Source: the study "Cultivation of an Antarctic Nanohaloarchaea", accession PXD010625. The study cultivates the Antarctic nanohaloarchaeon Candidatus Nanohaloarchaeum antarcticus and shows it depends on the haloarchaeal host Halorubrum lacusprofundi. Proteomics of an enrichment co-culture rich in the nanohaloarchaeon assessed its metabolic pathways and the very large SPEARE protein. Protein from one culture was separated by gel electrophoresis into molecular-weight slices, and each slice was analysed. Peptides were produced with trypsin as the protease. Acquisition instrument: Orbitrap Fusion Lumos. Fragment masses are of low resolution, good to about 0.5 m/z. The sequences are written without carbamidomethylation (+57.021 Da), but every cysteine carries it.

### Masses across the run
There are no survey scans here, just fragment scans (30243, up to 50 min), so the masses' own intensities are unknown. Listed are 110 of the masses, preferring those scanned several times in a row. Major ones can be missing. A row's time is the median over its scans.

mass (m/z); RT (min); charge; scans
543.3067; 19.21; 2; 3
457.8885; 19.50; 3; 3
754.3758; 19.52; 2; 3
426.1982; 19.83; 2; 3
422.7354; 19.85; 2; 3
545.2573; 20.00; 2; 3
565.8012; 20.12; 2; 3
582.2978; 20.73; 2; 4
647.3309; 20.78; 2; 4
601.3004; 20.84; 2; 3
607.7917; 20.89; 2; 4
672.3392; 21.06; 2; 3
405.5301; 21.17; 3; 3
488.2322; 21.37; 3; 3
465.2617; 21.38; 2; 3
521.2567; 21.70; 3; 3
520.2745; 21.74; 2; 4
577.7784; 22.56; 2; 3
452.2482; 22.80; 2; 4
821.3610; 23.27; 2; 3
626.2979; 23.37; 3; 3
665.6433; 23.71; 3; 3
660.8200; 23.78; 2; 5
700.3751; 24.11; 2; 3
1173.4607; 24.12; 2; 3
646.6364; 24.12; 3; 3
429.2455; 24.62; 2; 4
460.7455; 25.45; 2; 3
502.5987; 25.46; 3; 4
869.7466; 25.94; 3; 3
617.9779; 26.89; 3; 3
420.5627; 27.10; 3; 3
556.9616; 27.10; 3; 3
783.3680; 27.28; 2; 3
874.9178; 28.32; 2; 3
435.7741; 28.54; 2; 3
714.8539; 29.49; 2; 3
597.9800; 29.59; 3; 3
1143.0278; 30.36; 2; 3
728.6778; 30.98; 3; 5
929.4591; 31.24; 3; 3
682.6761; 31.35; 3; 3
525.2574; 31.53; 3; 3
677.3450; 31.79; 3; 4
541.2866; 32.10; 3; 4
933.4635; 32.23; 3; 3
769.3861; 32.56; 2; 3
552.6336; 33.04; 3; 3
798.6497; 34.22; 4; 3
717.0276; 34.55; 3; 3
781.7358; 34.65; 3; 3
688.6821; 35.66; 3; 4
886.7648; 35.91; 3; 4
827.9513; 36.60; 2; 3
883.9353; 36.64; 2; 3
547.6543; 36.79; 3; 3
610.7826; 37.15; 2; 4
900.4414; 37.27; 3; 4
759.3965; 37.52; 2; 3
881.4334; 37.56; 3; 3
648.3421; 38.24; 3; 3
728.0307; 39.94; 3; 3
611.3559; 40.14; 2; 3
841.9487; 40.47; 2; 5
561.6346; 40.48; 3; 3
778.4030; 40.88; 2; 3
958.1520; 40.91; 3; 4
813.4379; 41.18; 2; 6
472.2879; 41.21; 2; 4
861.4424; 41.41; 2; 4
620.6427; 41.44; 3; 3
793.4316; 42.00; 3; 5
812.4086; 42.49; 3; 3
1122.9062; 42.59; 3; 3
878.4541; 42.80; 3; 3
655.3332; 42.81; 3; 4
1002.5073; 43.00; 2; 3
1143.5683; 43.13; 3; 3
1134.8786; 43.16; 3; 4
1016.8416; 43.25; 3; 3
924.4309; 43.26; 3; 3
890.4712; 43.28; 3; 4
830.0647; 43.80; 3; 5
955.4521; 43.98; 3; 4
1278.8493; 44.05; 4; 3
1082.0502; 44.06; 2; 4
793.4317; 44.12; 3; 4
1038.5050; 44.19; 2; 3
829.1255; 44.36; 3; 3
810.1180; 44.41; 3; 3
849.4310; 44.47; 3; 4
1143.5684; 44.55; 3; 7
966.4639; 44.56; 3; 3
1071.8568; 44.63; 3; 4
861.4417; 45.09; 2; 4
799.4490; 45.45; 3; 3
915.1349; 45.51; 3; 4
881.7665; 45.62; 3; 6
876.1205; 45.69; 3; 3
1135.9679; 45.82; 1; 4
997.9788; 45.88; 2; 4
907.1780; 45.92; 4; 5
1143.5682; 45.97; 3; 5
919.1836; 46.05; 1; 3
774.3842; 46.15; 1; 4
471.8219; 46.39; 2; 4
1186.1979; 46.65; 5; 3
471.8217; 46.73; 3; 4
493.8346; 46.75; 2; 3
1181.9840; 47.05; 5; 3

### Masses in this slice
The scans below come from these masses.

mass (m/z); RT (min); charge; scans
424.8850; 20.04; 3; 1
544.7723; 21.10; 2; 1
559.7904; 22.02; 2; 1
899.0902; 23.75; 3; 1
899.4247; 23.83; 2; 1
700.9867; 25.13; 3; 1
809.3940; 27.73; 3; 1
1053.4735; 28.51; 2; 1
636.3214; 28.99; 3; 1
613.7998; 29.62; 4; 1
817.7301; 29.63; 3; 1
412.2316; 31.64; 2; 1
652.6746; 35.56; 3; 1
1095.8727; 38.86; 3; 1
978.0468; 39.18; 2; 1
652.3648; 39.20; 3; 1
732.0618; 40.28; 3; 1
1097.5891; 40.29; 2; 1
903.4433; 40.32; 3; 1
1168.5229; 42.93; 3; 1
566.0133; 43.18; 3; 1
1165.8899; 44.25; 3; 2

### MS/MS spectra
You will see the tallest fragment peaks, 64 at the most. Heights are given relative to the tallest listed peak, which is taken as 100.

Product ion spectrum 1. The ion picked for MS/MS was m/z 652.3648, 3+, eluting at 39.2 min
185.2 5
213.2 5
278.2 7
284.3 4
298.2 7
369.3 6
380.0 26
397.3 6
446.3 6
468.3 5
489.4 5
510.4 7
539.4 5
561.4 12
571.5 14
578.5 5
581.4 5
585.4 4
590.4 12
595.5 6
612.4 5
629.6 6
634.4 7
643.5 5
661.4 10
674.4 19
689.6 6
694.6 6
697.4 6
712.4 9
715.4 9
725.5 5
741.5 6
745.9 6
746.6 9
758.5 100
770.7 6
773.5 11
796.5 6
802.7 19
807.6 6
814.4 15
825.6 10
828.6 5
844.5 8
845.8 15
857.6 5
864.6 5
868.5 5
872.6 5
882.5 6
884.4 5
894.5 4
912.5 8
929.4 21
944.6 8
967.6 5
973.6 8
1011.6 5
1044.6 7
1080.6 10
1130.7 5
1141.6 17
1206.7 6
Rank 1: VIALLSDLGESVPATSINR, almost certain
Fragment annotation: 489.4 y4+, 590.4 y5+, 661.4 y6+, 758.5 y7+, 380.0 y7++, 857.6 y8+, 944.6 y9+, 1130.7 y11+, 213.2 b2+, 284.3 b3+, 397.3 b4+, 510.4 b5+, 712.4 b7+, 825.6 b8+, 1011.6 b10+, 643.5 y6-H2O+, 741.5 y7-NH3+, 807.6 b8-H2O+, 864.6 b9-H2O+, 1080.6 b11-H2O+, 674.4 b14-H2O++, 185.2 a2+

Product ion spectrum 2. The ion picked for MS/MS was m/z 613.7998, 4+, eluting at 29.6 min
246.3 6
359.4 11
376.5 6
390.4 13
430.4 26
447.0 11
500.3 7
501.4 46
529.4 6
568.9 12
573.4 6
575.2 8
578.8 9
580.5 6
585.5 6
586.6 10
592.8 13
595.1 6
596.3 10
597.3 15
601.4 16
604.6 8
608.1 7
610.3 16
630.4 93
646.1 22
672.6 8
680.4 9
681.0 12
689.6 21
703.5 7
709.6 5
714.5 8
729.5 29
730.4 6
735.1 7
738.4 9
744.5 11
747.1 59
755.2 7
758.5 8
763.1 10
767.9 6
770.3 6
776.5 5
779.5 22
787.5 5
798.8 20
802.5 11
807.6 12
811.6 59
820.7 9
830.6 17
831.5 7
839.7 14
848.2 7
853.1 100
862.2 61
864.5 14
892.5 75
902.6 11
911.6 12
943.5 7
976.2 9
Rank 1: LARDEGHIPDDASDETVEAALAR selected as M+1, almost certain
Fragment annotation: 246.3 y2+, 359.4 y3+, 430.4 y4+, 501.4 y5+, 630.4 y6+, 729.5 y7+, 830.6 y8+, 779.5 b7+, 390.4 b7++, 892.5 b8+, 447.0 b8++, 610.3 b11++, 646.1 b12++, 689.6 b13++, 747.1 b14++, 811.6 b15++, 862.2 b16++, 911.6 b17++, 976.2 b18++, 601.4 b11-H2O++, 680.4 b13-H2O++, 802.5 b15-H2O++, 853.1 b16-H2O++, 902.6 b17-H2O++, 730.4 y7+ 13C, 831.5 y8+ 13C

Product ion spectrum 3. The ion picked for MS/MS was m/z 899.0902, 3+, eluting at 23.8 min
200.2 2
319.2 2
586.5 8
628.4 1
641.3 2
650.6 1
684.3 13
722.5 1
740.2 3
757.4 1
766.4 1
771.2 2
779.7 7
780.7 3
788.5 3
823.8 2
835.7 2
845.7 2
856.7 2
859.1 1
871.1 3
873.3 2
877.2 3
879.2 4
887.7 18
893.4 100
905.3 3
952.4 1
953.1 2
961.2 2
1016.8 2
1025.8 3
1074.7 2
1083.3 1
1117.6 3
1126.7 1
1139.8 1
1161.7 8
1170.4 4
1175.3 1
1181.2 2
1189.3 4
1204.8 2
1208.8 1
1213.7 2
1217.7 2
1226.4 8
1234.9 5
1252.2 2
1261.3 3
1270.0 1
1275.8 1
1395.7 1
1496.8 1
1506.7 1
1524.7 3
Rank 1: QVESSDEYAETREQRVPTAAEGSR, almost certain
Fragment annotation: 788.5 y8+, 887.7 y9+, 586.5 y11++, 779.7 y14++, 961.2 y17++, 684.3 y18+++, 1170.4 y21++, 1234.9 y22++, 823.8 y22+++, 856.7 y23+++, 1395.7 b12+, 1524.7 b13+, 905.3 b15++, 1189.3 b21++, 1217.7 b22++, 1261.3 b23++, 1016.8 y18-H2O++, 1117.6 y20-H2O++, 893.4 p-H2O+++

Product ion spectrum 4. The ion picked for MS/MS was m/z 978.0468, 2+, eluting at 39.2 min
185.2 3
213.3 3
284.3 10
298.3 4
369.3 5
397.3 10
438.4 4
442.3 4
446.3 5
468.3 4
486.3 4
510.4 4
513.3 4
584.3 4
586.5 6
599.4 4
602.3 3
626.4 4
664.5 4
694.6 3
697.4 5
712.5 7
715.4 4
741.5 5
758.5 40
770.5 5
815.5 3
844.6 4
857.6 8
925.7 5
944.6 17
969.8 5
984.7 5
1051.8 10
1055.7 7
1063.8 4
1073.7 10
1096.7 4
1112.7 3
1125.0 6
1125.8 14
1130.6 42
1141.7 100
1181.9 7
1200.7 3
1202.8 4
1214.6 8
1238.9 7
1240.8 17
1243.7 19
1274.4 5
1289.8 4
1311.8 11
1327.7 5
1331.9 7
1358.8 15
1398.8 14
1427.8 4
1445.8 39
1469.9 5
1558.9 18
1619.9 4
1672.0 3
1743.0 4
The same neutral mass as scan 1, in a different charge state and at about the same time. Shared peaks include scan 1's b3+, b4+, b5+, b7+, y7+, y8+, y9+ and y11+.
Rank 1: VIALLSDLGESVPATSINR, almost certain
Fragment annotation: 758.5 y7+, 857.6 y8+, 944.6 y9+, 1073.7 y10+, 1130.6 y11+, 1243.7 y12+, 1358.8 y13+, 1445.8 y14+, 1558.9 y15+, 1672.0 y16+, 1743.0 y17+, 213.3 b2+, 284.3 b3+, 397.3 b4+, 510.4 b5+, 712.5 b7+, 741.5 y7-NH3+, 1055.7 y10-H2O+, 1112.7 y11-H2O+, 1427.8 y14-H2O+, 694.6 b7-H2O+, 185.2 a2+, 369.3 a4+

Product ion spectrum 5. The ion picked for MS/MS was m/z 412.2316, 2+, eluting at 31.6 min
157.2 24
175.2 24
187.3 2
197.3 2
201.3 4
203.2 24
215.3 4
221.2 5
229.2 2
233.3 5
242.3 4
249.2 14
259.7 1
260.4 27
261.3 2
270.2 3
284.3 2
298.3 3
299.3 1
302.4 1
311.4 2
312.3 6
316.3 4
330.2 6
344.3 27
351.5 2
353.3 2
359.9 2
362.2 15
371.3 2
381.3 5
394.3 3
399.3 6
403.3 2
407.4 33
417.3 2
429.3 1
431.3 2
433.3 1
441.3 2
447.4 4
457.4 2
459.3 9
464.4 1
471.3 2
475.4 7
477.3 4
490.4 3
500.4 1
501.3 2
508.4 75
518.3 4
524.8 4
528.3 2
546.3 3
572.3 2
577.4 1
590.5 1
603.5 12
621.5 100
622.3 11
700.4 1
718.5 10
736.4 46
Rank 1: SDLTFLK, almost certain
Fragment annotation: 260.4 y2+, 407.4 y3+, 508.4 y4+, 621.5 y5+, 736.4 y6+, 203.2 b2+, 316.3 b3+, 417.3 b4+, 242.3 y2-H2O+, 490.4 y4-H2O+, 603.5 y5-H2O+, 718.5 y6-H2O+, 298.3 b3-H2O+, 399.3 b4-H2O+, 546.3 b5-H2O+, 175.2 a2+, 622.3 y5+ 13C

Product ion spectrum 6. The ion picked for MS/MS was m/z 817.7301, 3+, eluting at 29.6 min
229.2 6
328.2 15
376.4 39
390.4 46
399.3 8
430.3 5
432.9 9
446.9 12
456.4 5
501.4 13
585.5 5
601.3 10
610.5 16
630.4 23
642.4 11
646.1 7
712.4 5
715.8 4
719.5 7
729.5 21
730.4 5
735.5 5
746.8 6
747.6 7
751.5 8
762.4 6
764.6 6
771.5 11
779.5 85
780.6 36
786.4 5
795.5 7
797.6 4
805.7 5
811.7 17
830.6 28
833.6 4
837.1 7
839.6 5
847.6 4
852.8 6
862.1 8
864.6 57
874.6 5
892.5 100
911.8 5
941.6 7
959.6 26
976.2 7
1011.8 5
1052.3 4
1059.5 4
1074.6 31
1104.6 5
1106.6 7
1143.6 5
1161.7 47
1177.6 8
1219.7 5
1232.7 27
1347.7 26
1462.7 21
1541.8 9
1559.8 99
Rank 1: LARDEGHIPDDASDETVEAALAR, almost certain
Fragment annotation: 430.3 y4+, 501.4 y5+, 630.4 y6+, 729.5 y7+, 830.6 y8+, 959.6 y9+, 1074.6 y10+, 1161.7 y11+, 1232.7 y12+, 1347.7 y13+, 1462.7 y14+, 1559.8 y15+, 837.1 y16++, 456.4 b4+, 585.5 b5+, 642.4 b6+, 779.5 b7+, 390.4 b7++, 892.5 b8+, 446.9 b8++, 1104.6 b10+, 1219.7 b11+, 610.5 b11++, 646.1 b12++, 746.8 b14++, 811.7 b15++, 862.1 b16++, 911.8 b17++, 976.2 b18++, 1011.8 b19++, 712.4 y7-NH3+, 941.6 y9-H2O+, 1143.6 y11-H2O+, 1541.8 y15-H2O+, 771.5 y15-H2O++, 762.4 b7-NH3+, 874.6 b8-H2O+, 601.3 b11-H2O++, 751.5 a7+, 864.6 a8+, 730.4 y7+ 13C

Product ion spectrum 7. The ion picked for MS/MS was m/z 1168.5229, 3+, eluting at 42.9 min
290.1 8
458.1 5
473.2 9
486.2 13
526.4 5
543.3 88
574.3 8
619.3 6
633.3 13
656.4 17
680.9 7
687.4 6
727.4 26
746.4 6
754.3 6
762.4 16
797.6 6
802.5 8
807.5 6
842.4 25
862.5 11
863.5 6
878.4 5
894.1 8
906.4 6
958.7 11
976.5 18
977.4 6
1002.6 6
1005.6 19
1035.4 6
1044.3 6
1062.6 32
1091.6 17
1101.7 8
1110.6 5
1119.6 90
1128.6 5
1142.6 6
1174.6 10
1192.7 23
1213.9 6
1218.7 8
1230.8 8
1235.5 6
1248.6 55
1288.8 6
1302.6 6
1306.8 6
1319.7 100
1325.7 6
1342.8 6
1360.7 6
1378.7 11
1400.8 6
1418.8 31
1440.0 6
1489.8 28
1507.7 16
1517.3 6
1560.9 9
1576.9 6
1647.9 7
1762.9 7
Rank 1: CEPVFETLDTWESFDSAAVAEGGYDALPEAAR, almost certain
Fragment annotation: 543.3 y5+, 656.4 y6+, 727.4 y7+, 842.4 y8+, 1005.6 y9+, 1062.6 y10+, 1119.6 y11+, 1248.6 y12+, 1319.7 y13+, 1418.8 y14+, 1489.8 y15+, 1560.9 y16+, 1647.9 y17+, 1762.9 y18+, 290.1 b2+, 486.2 b4+, 633.3 b5+, 762.4 b6+, 863.5 b7+, 976.5 b8+, 1091.6 b9+, 1192.7 b10+, 1378.7 b11+, 1507.7 b12+, 1128.6 b20++, 526.4 y5-NH3+, 1302.6 y13-NH3+, 1400.8 y14-H2O+, 1174.6 b10-H2O+, 1360.7 b11-H2O+, 977.4 b8+ 13C

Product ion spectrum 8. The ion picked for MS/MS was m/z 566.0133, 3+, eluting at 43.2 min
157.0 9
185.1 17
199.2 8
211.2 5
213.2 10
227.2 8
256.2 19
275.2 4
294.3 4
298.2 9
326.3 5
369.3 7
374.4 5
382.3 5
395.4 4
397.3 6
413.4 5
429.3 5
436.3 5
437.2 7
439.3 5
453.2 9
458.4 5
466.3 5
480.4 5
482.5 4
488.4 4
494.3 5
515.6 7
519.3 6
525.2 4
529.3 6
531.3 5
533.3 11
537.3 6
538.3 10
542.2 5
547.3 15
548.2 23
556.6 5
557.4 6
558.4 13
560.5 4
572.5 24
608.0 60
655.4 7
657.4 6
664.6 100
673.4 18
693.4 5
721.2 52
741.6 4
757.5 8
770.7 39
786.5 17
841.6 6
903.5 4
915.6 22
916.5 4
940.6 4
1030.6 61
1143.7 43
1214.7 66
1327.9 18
Rank 1: GVVIIALDEIDALVKK, almost certain
Fragment annotation: 275.2 y2+, 374.4 y3+, 558.4 y5+, 673.4 y6+, 786.5 y7+, 915.6 y8+, 458.4 y8++, 1030.6 y9+, 1143.7 y10+, 572.5 y10++, 1214.7 y11+, 608.0 y11++, 1327.9 y12+, 664.6 y12++, 721.2 y13++, 770.7 y14++, 547.3 y15+++, 157.0 b2+, 256.2 b3+, 369.3 b4+, 185.1 b4++, 482.5 b5+, 916.5 y8+ 13C

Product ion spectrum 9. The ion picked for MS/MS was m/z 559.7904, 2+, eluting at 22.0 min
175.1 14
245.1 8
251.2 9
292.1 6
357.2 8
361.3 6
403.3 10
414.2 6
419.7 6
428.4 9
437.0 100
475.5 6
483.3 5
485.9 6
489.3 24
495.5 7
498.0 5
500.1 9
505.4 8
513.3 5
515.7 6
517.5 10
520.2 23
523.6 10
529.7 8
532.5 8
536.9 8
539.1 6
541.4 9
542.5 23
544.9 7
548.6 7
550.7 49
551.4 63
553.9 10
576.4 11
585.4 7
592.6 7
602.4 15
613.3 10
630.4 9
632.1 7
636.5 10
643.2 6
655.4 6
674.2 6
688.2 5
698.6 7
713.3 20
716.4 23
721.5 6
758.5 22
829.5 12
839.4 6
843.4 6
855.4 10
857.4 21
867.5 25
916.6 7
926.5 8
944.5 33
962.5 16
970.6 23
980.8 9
Rank 1: MDRNIQVSR, almost certain
Fragment annotation: 175.1 y1+, 361.3 y3+, 489.3 y4+, 602.4 y5+, 716.4 y6+, 437.0 y7++, 403.3 b3+, 630.4 b5+, 758.5 b6+, 857.4 b7+, 944.5 b8+, 585.4 y5-NH3+, 698.6 y6-H2O+, 970.6 y8-NH3+, 500.1 b4-NH3+, 613.3 b5-NH3+, 839.4 b7-H2O+, 926.5 b8-H2O+, 829.5 a7+, 916.6 a8+, 550.7 p-H2O++

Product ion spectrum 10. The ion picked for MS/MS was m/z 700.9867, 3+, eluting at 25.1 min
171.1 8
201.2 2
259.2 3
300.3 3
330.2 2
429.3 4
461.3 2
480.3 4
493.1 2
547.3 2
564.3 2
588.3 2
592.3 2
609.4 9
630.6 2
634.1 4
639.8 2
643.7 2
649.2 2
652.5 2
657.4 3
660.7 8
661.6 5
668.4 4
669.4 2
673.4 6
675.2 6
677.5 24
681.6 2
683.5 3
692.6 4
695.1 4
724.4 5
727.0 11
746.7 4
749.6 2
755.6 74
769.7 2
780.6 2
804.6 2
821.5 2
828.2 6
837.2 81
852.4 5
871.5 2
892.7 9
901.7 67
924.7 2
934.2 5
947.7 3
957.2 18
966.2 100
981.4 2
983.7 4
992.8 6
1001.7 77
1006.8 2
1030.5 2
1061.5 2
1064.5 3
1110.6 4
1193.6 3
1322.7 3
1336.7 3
Rank 1: VAEEYGVSREEQDEYAAR, almost certain
Fragment annotation: 480.3 y4+, 609.4 y5+, 724.4 y6+, 852.4 y7+, 981.4 y8+, 1110.6 y9+, 634.1 y10++, 677.5 y11++, 727.0 y12++, 755.6 y13++, 837.2 y14++, 901.7 y15++, 966.2 y16++, 1001.7 y17++, 171.1 b2+, 429.3 b4+, 1336.7 y11-NH3+, 957.2 y16-H2O++, 564.3 a5+, 892.7 y15-H2O++ or b15++

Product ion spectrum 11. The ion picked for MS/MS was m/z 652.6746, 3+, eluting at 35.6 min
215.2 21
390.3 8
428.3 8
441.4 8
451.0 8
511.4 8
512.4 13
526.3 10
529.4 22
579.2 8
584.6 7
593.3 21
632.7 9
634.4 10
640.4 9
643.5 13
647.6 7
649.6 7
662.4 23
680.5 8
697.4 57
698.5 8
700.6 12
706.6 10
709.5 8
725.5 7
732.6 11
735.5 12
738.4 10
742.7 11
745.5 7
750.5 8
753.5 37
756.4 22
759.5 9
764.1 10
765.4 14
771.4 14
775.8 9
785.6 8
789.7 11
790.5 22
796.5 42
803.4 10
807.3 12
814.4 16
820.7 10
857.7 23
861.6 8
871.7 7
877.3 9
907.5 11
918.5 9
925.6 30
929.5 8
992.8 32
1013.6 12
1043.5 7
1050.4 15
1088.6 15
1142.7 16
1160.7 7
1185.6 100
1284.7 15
Rank 1: ELTEAKVPYEVGQAFFK, almost certain
Fragment annotation: 441.4 y3+, 512.4 y4+, 640.4 y5+, 697.4 y6+, 796.5 y7+, 925.6 y8+, 1088.6 y9+, 1185.6 y10+, 593.3 y10++, 1284.7 y11+, 742.7 y13++, 807.3 y14++, 857.7 y15++, 771.4 b7+, 1160.7 b10+, 680.5 y6-NH3+, 907.5 y8-H2O+, 526.3 b5-H2O+, 753.5 b7-H2O+, 1013.6 b9-H2O+, 1142.7 b10-H2O+, 215.2 a2+, 698.5 y6+ 13C

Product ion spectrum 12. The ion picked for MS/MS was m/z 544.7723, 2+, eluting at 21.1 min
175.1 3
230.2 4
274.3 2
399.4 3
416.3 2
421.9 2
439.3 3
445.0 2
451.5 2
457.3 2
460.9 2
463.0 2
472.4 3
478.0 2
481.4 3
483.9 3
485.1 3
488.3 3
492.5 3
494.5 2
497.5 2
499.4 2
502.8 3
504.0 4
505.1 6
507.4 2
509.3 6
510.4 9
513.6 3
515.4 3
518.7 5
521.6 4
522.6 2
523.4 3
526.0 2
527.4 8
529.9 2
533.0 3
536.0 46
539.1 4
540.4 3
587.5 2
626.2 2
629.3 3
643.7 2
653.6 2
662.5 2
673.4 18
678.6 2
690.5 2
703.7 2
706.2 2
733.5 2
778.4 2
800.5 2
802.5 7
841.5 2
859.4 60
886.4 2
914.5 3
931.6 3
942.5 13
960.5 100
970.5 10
Rank 1: KTGEYATYR, almost certain
Fragment annotation: 175.1 y1+, 439.3 y3+, 510.4 y4+, 673.4 y5+, 802.5 y6+, 859.4 y7+, 960.5 y8+, 230.2 b2+, 914.5 b8+, 841.5 y7-H2O+, 942.5 y8-H2O+, 536.0 p-H2O++

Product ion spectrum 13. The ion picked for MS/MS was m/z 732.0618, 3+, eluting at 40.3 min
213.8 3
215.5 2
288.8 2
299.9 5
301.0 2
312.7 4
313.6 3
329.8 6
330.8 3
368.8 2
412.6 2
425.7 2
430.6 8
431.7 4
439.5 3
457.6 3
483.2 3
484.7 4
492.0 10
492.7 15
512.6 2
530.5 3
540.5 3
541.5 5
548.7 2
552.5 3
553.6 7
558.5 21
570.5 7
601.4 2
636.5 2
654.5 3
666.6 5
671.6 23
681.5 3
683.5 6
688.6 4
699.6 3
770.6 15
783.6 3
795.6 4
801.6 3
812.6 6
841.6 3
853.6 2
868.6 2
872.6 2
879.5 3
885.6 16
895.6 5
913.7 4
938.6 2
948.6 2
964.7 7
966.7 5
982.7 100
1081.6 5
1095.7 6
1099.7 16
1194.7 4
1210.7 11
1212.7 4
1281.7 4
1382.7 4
Rank 1: LNALSALETADLPDVIQTPGR, almost certain
Fragment annotation: 558.5 y5+, 671.6 y6+, 770.6 y7+, 885.6 y8+, 982.7 y9+, 492.0 y9++, 1095.7 y10+, 548.7 y10++, 1210.7 y11+, 1281.7 y12+, 1382.7 y13+, 948.6 y18++, 570.5 b6+, 683.5 b7+, 812.6 b8+, 913.7 b9+, 492.7 b10++, 1099.7 b11+, 1212.7 b12+, 540.5 y5-H2O+, 654.5 y6-NH3+, 868.6 y8-NH3+, 964.7 y9-H2O+, 552.5 b6-H2O+, 666.6 b7-NH3+, 795.6 b8-NH3+, 895.6 b9-H2O+, 966.7 b10-H2O+

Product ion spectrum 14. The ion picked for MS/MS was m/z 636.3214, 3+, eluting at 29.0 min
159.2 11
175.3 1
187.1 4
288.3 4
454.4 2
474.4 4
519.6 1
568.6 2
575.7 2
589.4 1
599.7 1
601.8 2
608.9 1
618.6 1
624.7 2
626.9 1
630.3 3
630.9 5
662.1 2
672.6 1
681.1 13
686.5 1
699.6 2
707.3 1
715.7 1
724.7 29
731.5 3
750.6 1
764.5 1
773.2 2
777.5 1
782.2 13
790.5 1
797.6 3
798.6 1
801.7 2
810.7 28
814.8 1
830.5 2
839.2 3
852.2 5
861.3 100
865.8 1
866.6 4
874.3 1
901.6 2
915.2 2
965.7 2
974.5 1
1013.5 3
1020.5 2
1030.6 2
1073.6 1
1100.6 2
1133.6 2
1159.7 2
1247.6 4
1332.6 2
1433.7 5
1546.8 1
Rank 1: unidentified

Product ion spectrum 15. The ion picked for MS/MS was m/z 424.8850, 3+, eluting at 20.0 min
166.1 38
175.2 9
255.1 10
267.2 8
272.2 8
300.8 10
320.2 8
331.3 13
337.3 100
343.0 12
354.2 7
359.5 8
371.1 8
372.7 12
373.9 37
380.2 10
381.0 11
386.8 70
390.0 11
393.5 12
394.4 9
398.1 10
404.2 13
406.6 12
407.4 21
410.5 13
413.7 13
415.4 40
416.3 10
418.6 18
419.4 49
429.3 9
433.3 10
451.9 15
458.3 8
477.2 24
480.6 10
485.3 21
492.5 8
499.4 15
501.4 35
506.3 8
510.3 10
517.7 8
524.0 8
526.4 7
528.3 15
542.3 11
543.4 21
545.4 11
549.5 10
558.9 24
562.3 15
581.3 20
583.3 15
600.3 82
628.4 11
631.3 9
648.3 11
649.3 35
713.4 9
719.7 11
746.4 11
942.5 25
Rank 1: DRVNDLNDRR, almost certain
Fragment annotation: 175.2 y1+, 331.3 y2+, 166.1 y2++, 337.3 y5++, 451.9 y7++, 501.4 y8++, 386.8 y9+++, 272.2 b2+, 371.1 b3+, 485.3 b4+, 600.3 b5+, 300.8 b5++, 713.4 b6+, 942.5 b8+, 542.3 y4-H2O+, 543.4 y4-NH3+, 492.5 y8-H2O++, 255.1 b2-NH3+, 354.2 b3-NH3+

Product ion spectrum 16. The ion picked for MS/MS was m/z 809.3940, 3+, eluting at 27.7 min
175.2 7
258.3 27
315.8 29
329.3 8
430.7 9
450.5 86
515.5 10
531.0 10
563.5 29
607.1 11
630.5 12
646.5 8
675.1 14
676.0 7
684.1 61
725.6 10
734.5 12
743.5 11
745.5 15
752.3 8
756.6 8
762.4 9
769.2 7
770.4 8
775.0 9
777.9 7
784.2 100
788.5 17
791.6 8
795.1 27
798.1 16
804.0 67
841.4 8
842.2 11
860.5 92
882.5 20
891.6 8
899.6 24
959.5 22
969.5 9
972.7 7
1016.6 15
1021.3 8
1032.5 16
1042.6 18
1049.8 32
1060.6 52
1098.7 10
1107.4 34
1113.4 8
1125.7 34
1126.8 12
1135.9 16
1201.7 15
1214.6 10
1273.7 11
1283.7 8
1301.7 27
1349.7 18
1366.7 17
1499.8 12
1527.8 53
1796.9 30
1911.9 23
Rank 1: GRDGPYVDVTPGSPEPGDDALRR, almost certain
Fragment annotation: 175.2 y1+, 515.5 y4+, 258.3 y4++, 630.5 y5+, 315.8 y5++, 745.5 y6+, 899.6 y8+, 450.5 y8++, 1125.7 y10+, 563.5 y10++, 607.1 y11++, 1366.7 y13+, 684.1 y13++, 734.5 y14++, 784.2 y15++, 972.7 y18++, 1021.3 y19++, 1049.8 y20++, 1107.4 y21++, 329.3 b3+, 646.5 b6+, 860.5 b8+, 430.7 b8++, 959.5 b9+, 1060.6 b10+, 531.0 b10++, 1214.6 b12+, 1301.7 b13+, 1527.8 b15+, 1796.9 b18+, 1911.9 b19+, 1349.7 y13-NH3+, 725.6 y14-H2O++, 775.0 y15-H2O++, 1042.6 b10-H2O+, 1283.7 b13-H2O+, 1032.5 a10+, 1273.7 a13+, 675.1 y13-H2O++ or y19-H2O+++

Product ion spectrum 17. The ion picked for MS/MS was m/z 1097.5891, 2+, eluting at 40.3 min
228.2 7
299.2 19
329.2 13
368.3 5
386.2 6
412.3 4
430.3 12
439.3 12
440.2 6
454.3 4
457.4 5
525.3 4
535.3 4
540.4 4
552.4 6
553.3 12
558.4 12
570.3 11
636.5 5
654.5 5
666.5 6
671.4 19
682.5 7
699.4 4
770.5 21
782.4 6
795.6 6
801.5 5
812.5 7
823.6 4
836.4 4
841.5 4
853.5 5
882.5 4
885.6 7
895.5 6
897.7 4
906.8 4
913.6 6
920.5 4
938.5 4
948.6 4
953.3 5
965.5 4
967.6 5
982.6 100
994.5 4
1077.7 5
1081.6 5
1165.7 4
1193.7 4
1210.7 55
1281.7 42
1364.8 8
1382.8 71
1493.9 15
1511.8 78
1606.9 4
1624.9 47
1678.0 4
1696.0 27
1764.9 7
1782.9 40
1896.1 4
Same neutral mass as scan 13, in a different charge state and at about the same time. The peaks in common include that scan's y5+, y6+, y7+, y9+, y11+, y12+, y13+ and y18++.
Rank 1: LNALSALETADLPDVIQTPGR, almost certain
Fragment annotation: 329.2 y3+, 430.3 y4+, 558.4 y5+, 671.4 y6+, 770.5 y7+, 982.6 y9+, 1210.7 y11+, 1281.7 y12+, 1382.8 y13+, 1511.8 y14+, 1624.9 y15+, 1696.0 y16+, 1782.9 y17+, 1896.1 y18+, 948.6 y18++, 228.2 b2+, 299.2 b3+, 570.3 b6+, 812.5 b8+, 913.6 b9+, 540.4 y5-H2O+, 654.5 y6-NH3+, 965.5 y9-NH3+, 1077.7 y10-H2O+, 1193.7 y11-NH3+, 1364.8 y13-H2O+, 1493.9 y14-H2O+, 1606.9 y15-H2O+, 1678.0 y16-H2O+, 552.4 b6-H2O+, 553.3 b6-NH3+, 666.5 b7-NH3+, 795.6 b8-NH3+, 895.5 b9-H2O+, 967.6 b10-NH3+, 1081.6 b11-H2O+

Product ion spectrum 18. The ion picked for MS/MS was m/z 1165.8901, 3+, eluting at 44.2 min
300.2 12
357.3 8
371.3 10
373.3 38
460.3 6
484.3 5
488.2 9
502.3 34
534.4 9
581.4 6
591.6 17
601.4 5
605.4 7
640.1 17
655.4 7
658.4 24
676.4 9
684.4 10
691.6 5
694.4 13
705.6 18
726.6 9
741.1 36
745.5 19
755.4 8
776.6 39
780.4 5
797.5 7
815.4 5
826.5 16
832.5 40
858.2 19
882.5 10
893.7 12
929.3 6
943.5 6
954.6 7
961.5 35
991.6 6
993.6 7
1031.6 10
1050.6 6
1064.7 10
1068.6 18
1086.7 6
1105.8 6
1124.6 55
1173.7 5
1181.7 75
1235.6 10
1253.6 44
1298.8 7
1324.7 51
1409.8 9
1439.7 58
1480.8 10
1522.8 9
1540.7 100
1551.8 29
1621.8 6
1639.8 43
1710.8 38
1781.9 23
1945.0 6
Rank 1: WIGMPVAAGANLPMAAYAAVTDAEYESSGVEPTR, almost certain
Fragment annotation: 373.3 y3+, 502.3 y4+, 601.4 y5+, 658.4 y6+, 745.5 y7+, 832.5 y8+, 961.5 y9+, 1124.6 y10+, 1253.6 y11+, 1324.7 y12+, 1439.7 y13+, 1540.7 y14+, 1639.8 y15+, 1710.8 y16+, 1781.9 y17+, 1945.0 y18+, 300.2 b2+, 357.3 b3+, 488.2 b4+, 684.4 b6+, 755.4 b7+, 826.5 b8+, 954.6 b10+, 1068.6 b11+, 1181.7 b12+, 591.6 b12++, 640.1 b13++, 1409.8 b14+, 705.6 b14++, 1480.8 b15+, 741.1 b15++, 1551.8 b16+, 776.6 b16++, 858.2 b17++, 893.7 b18++, 929.3 b19++, 1086.7 b22++, 484.3 y4-H2O+, 815.4 y8-NH3+, 943.5 y9-H2O+, 1235.6 y11-H2O+, 1522.8 y14-H2O+, 1621.8 y15-H2O+, 882.5 y17-H2O++, 1050.6 b11-H2O+, 460.3 a4+

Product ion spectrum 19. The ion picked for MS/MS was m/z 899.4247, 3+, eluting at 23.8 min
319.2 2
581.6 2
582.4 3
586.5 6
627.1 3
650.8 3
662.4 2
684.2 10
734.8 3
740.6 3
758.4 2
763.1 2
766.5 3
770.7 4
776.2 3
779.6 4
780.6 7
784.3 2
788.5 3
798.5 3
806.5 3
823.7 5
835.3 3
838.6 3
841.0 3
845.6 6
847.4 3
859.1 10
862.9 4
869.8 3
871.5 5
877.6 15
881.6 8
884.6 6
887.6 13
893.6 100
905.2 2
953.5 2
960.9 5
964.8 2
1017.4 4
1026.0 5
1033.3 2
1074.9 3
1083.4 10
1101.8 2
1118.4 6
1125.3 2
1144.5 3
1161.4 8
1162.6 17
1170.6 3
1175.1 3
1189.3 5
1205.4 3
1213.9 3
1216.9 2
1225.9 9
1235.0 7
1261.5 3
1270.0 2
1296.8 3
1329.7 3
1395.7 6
Rank 1: QVESSDEYAETREQRVPTAAEGSR selected as M+1, highly likely
Fragment annotation: 319.2 y3+, 788.5 y8+, 887.6 y9+, 779.6 y14++, 960.9 y17++, 684.2 y18+++, 1083.4 y19++, 1395.7 b12+, 758.4 b7-NH3+, 1161.4 y21-H2O++ or y21-NH3++, 1225.9 y22-H2O++ or y22-NH3++

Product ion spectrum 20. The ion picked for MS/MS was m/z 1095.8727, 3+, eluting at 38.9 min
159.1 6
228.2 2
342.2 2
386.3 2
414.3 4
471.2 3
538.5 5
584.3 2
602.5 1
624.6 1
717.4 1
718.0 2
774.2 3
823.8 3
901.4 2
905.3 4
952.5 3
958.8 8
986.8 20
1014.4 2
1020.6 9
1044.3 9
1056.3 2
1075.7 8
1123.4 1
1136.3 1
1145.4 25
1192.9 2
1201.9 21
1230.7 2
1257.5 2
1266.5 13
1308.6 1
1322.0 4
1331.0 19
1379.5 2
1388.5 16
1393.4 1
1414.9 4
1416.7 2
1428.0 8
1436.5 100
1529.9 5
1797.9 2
Rank 1: AGVWPDEELTTDYYVLSVGDTRSEATALAR, almost certain
Fragment annotation: 1075.7 y10+, 538.5 y10++, 774.2 y15++, 823.8 y16++, 905.3 y17++, 986.8 y18++, 1044.3 y19++, 1145.4 y21++, 1201.9 y22++, 1266.5 y23++, 1331.0 y24++, 1388.5 y25++, 1436.5 y26++, 414.3 b4+, 584.3 y6-H2O+, 1416.7 y14-NH3+, 386.3 a4+, 159.1 immonium W

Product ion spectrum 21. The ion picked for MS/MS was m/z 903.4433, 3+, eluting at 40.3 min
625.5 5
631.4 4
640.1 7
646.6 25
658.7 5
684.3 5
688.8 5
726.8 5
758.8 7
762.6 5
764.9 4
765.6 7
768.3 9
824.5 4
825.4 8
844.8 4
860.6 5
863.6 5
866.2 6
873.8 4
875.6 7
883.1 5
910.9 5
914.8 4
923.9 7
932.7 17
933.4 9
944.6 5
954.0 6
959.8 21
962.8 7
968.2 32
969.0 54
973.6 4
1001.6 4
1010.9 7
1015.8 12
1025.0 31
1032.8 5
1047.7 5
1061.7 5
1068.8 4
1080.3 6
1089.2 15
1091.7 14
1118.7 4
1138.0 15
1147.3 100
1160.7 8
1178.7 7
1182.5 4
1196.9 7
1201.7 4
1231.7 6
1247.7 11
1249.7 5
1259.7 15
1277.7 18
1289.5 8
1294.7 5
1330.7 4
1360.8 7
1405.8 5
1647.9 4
Rank 1: IGHMGEHTVESVKELTDAIEDVADL, almost certain
Fragment annotation: 1061.7 y10+, 625.5 b6+, 762.6 b7+, 863.6 b8+, 962.8 b9+, 1091.7 b10+, 1178.7 b11+, 1277.7 b12+, 1405.8 b13+, 768.3 b14++, 1647.9 b15+, 932.7 b17++, 968.2 b18++, 1025.0 b19++, 1089.2 b20++, 1231.7 b23++, 944.6 b9-H2O+, 1160.7 b11-H2O+, 1259.7 b12-H2O+, 1015.8 b19-H2O++, 1289.5 b24++ or y24-H2O++

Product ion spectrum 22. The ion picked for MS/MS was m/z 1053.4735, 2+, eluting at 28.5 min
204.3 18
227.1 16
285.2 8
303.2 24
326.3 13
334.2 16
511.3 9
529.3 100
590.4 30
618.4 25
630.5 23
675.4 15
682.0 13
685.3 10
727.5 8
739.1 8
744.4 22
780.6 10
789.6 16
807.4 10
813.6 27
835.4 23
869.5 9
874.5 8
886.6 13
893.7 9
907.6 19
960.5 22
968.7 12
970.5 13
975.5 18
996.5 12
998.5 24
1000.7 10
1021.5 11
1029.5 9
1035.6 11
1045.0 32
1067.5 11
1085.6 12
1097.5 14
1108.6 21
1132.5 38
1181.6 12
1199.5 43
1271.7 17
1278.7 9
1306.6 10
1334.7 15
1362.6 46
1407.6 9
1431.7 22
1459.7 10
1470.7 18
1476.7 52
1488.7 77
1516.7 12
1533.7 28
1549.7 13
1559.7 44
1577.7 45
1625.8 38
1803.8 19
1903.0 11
Rank 1: VAYFHGCYSNYNTPEVGK, almost certain
Fragment annotation: 204.3 y2+, 303.2 y3+, 529.3 y5+, 630.5 y6+, 744.4 y7+, 907.6 y8+, 1021.5 y9+, 1108.6 y10+, 1271.7 y11+, 1431.7 y12+, 1488.7 y13+, 1625.8 y14+, 813.6 y14++, 968.7 y16++, 334.2 b3+, 618.4 b5+, 675.4 b6+, 835.4 b7+, 998.5 b8+, 1085.6 b9+, 1199.5 b10+, 1362.6 b11+, 682.0 b11++, 1476.7 b12+, 1577.7 b13+, 789.6 b13++, 1803.8 b15+, 1903.0 b16+, 285.2 y3-H2O+, 727.5 y7-NH3+, 1470.7 y13-H2O+, 1067.5 b9-H2O+, 1181.6 b10-H2O+, 1459.7 b12-NH3+, 1559.7 b13-H2O+, 590.4 a5+, 807.4 a7+, 970.5 a8+, 1549.7 a13+, 511.3 y5-H2O+ or y9++, 1045.0 p-H2O++

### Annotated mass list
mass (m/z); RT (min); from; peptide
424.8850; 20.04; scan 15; DRVNDLNDRR
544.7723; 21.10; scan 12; KTGEYATYR
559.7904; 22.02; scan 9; MDRNIQVSR
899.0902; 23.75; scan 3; QVESSDEYAETREQRVPTAAEGSR
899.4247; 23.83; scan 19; QVESSDEYAETREQRVPTAAEGSR selected as M+1
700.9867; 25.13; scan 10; VAEEYGVSREEQDEYAAR
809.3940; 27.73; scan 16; GRDGPYVDVTPGSPEPGDDALRR
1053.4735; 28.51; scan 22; VAYFHGCYSNYNTPEVGK
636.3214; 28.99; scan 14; not assigned
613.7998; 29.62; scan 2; LARDEGHIPDDASDETVEAALAR selected as M+1
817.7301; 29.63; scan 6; LARDEGHIPDDASDETVEAALAR
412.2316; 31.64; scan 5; SDLTFLK
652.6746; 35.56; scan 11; ELTEAKVPYEVGQAFFK
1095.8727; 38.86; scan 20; AGVWPDEELTTDYYVLSVGDTRSEATALAR
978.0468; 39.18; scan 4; VIALLSDLGESVPATSINR
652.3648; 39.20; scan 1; VIALLSDLGESVPATSINR
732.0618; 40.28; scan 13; LNALSALETADLPDVIQTPGR
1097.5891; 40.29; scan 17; LNALSALETADLPDVIQTPGR
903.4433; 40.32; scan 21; IGHMGEHTVESVKELTDAIEDVADL
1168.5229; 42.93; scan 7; CEPVFETLDTWESFDSAAVAEGGYDALPEAAR
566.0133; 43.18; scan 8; GVVIIALDEIDALVKK
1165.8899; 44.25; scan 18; WIGMPVAAGANLPMAAYAAVTDAEYESSGVEPTR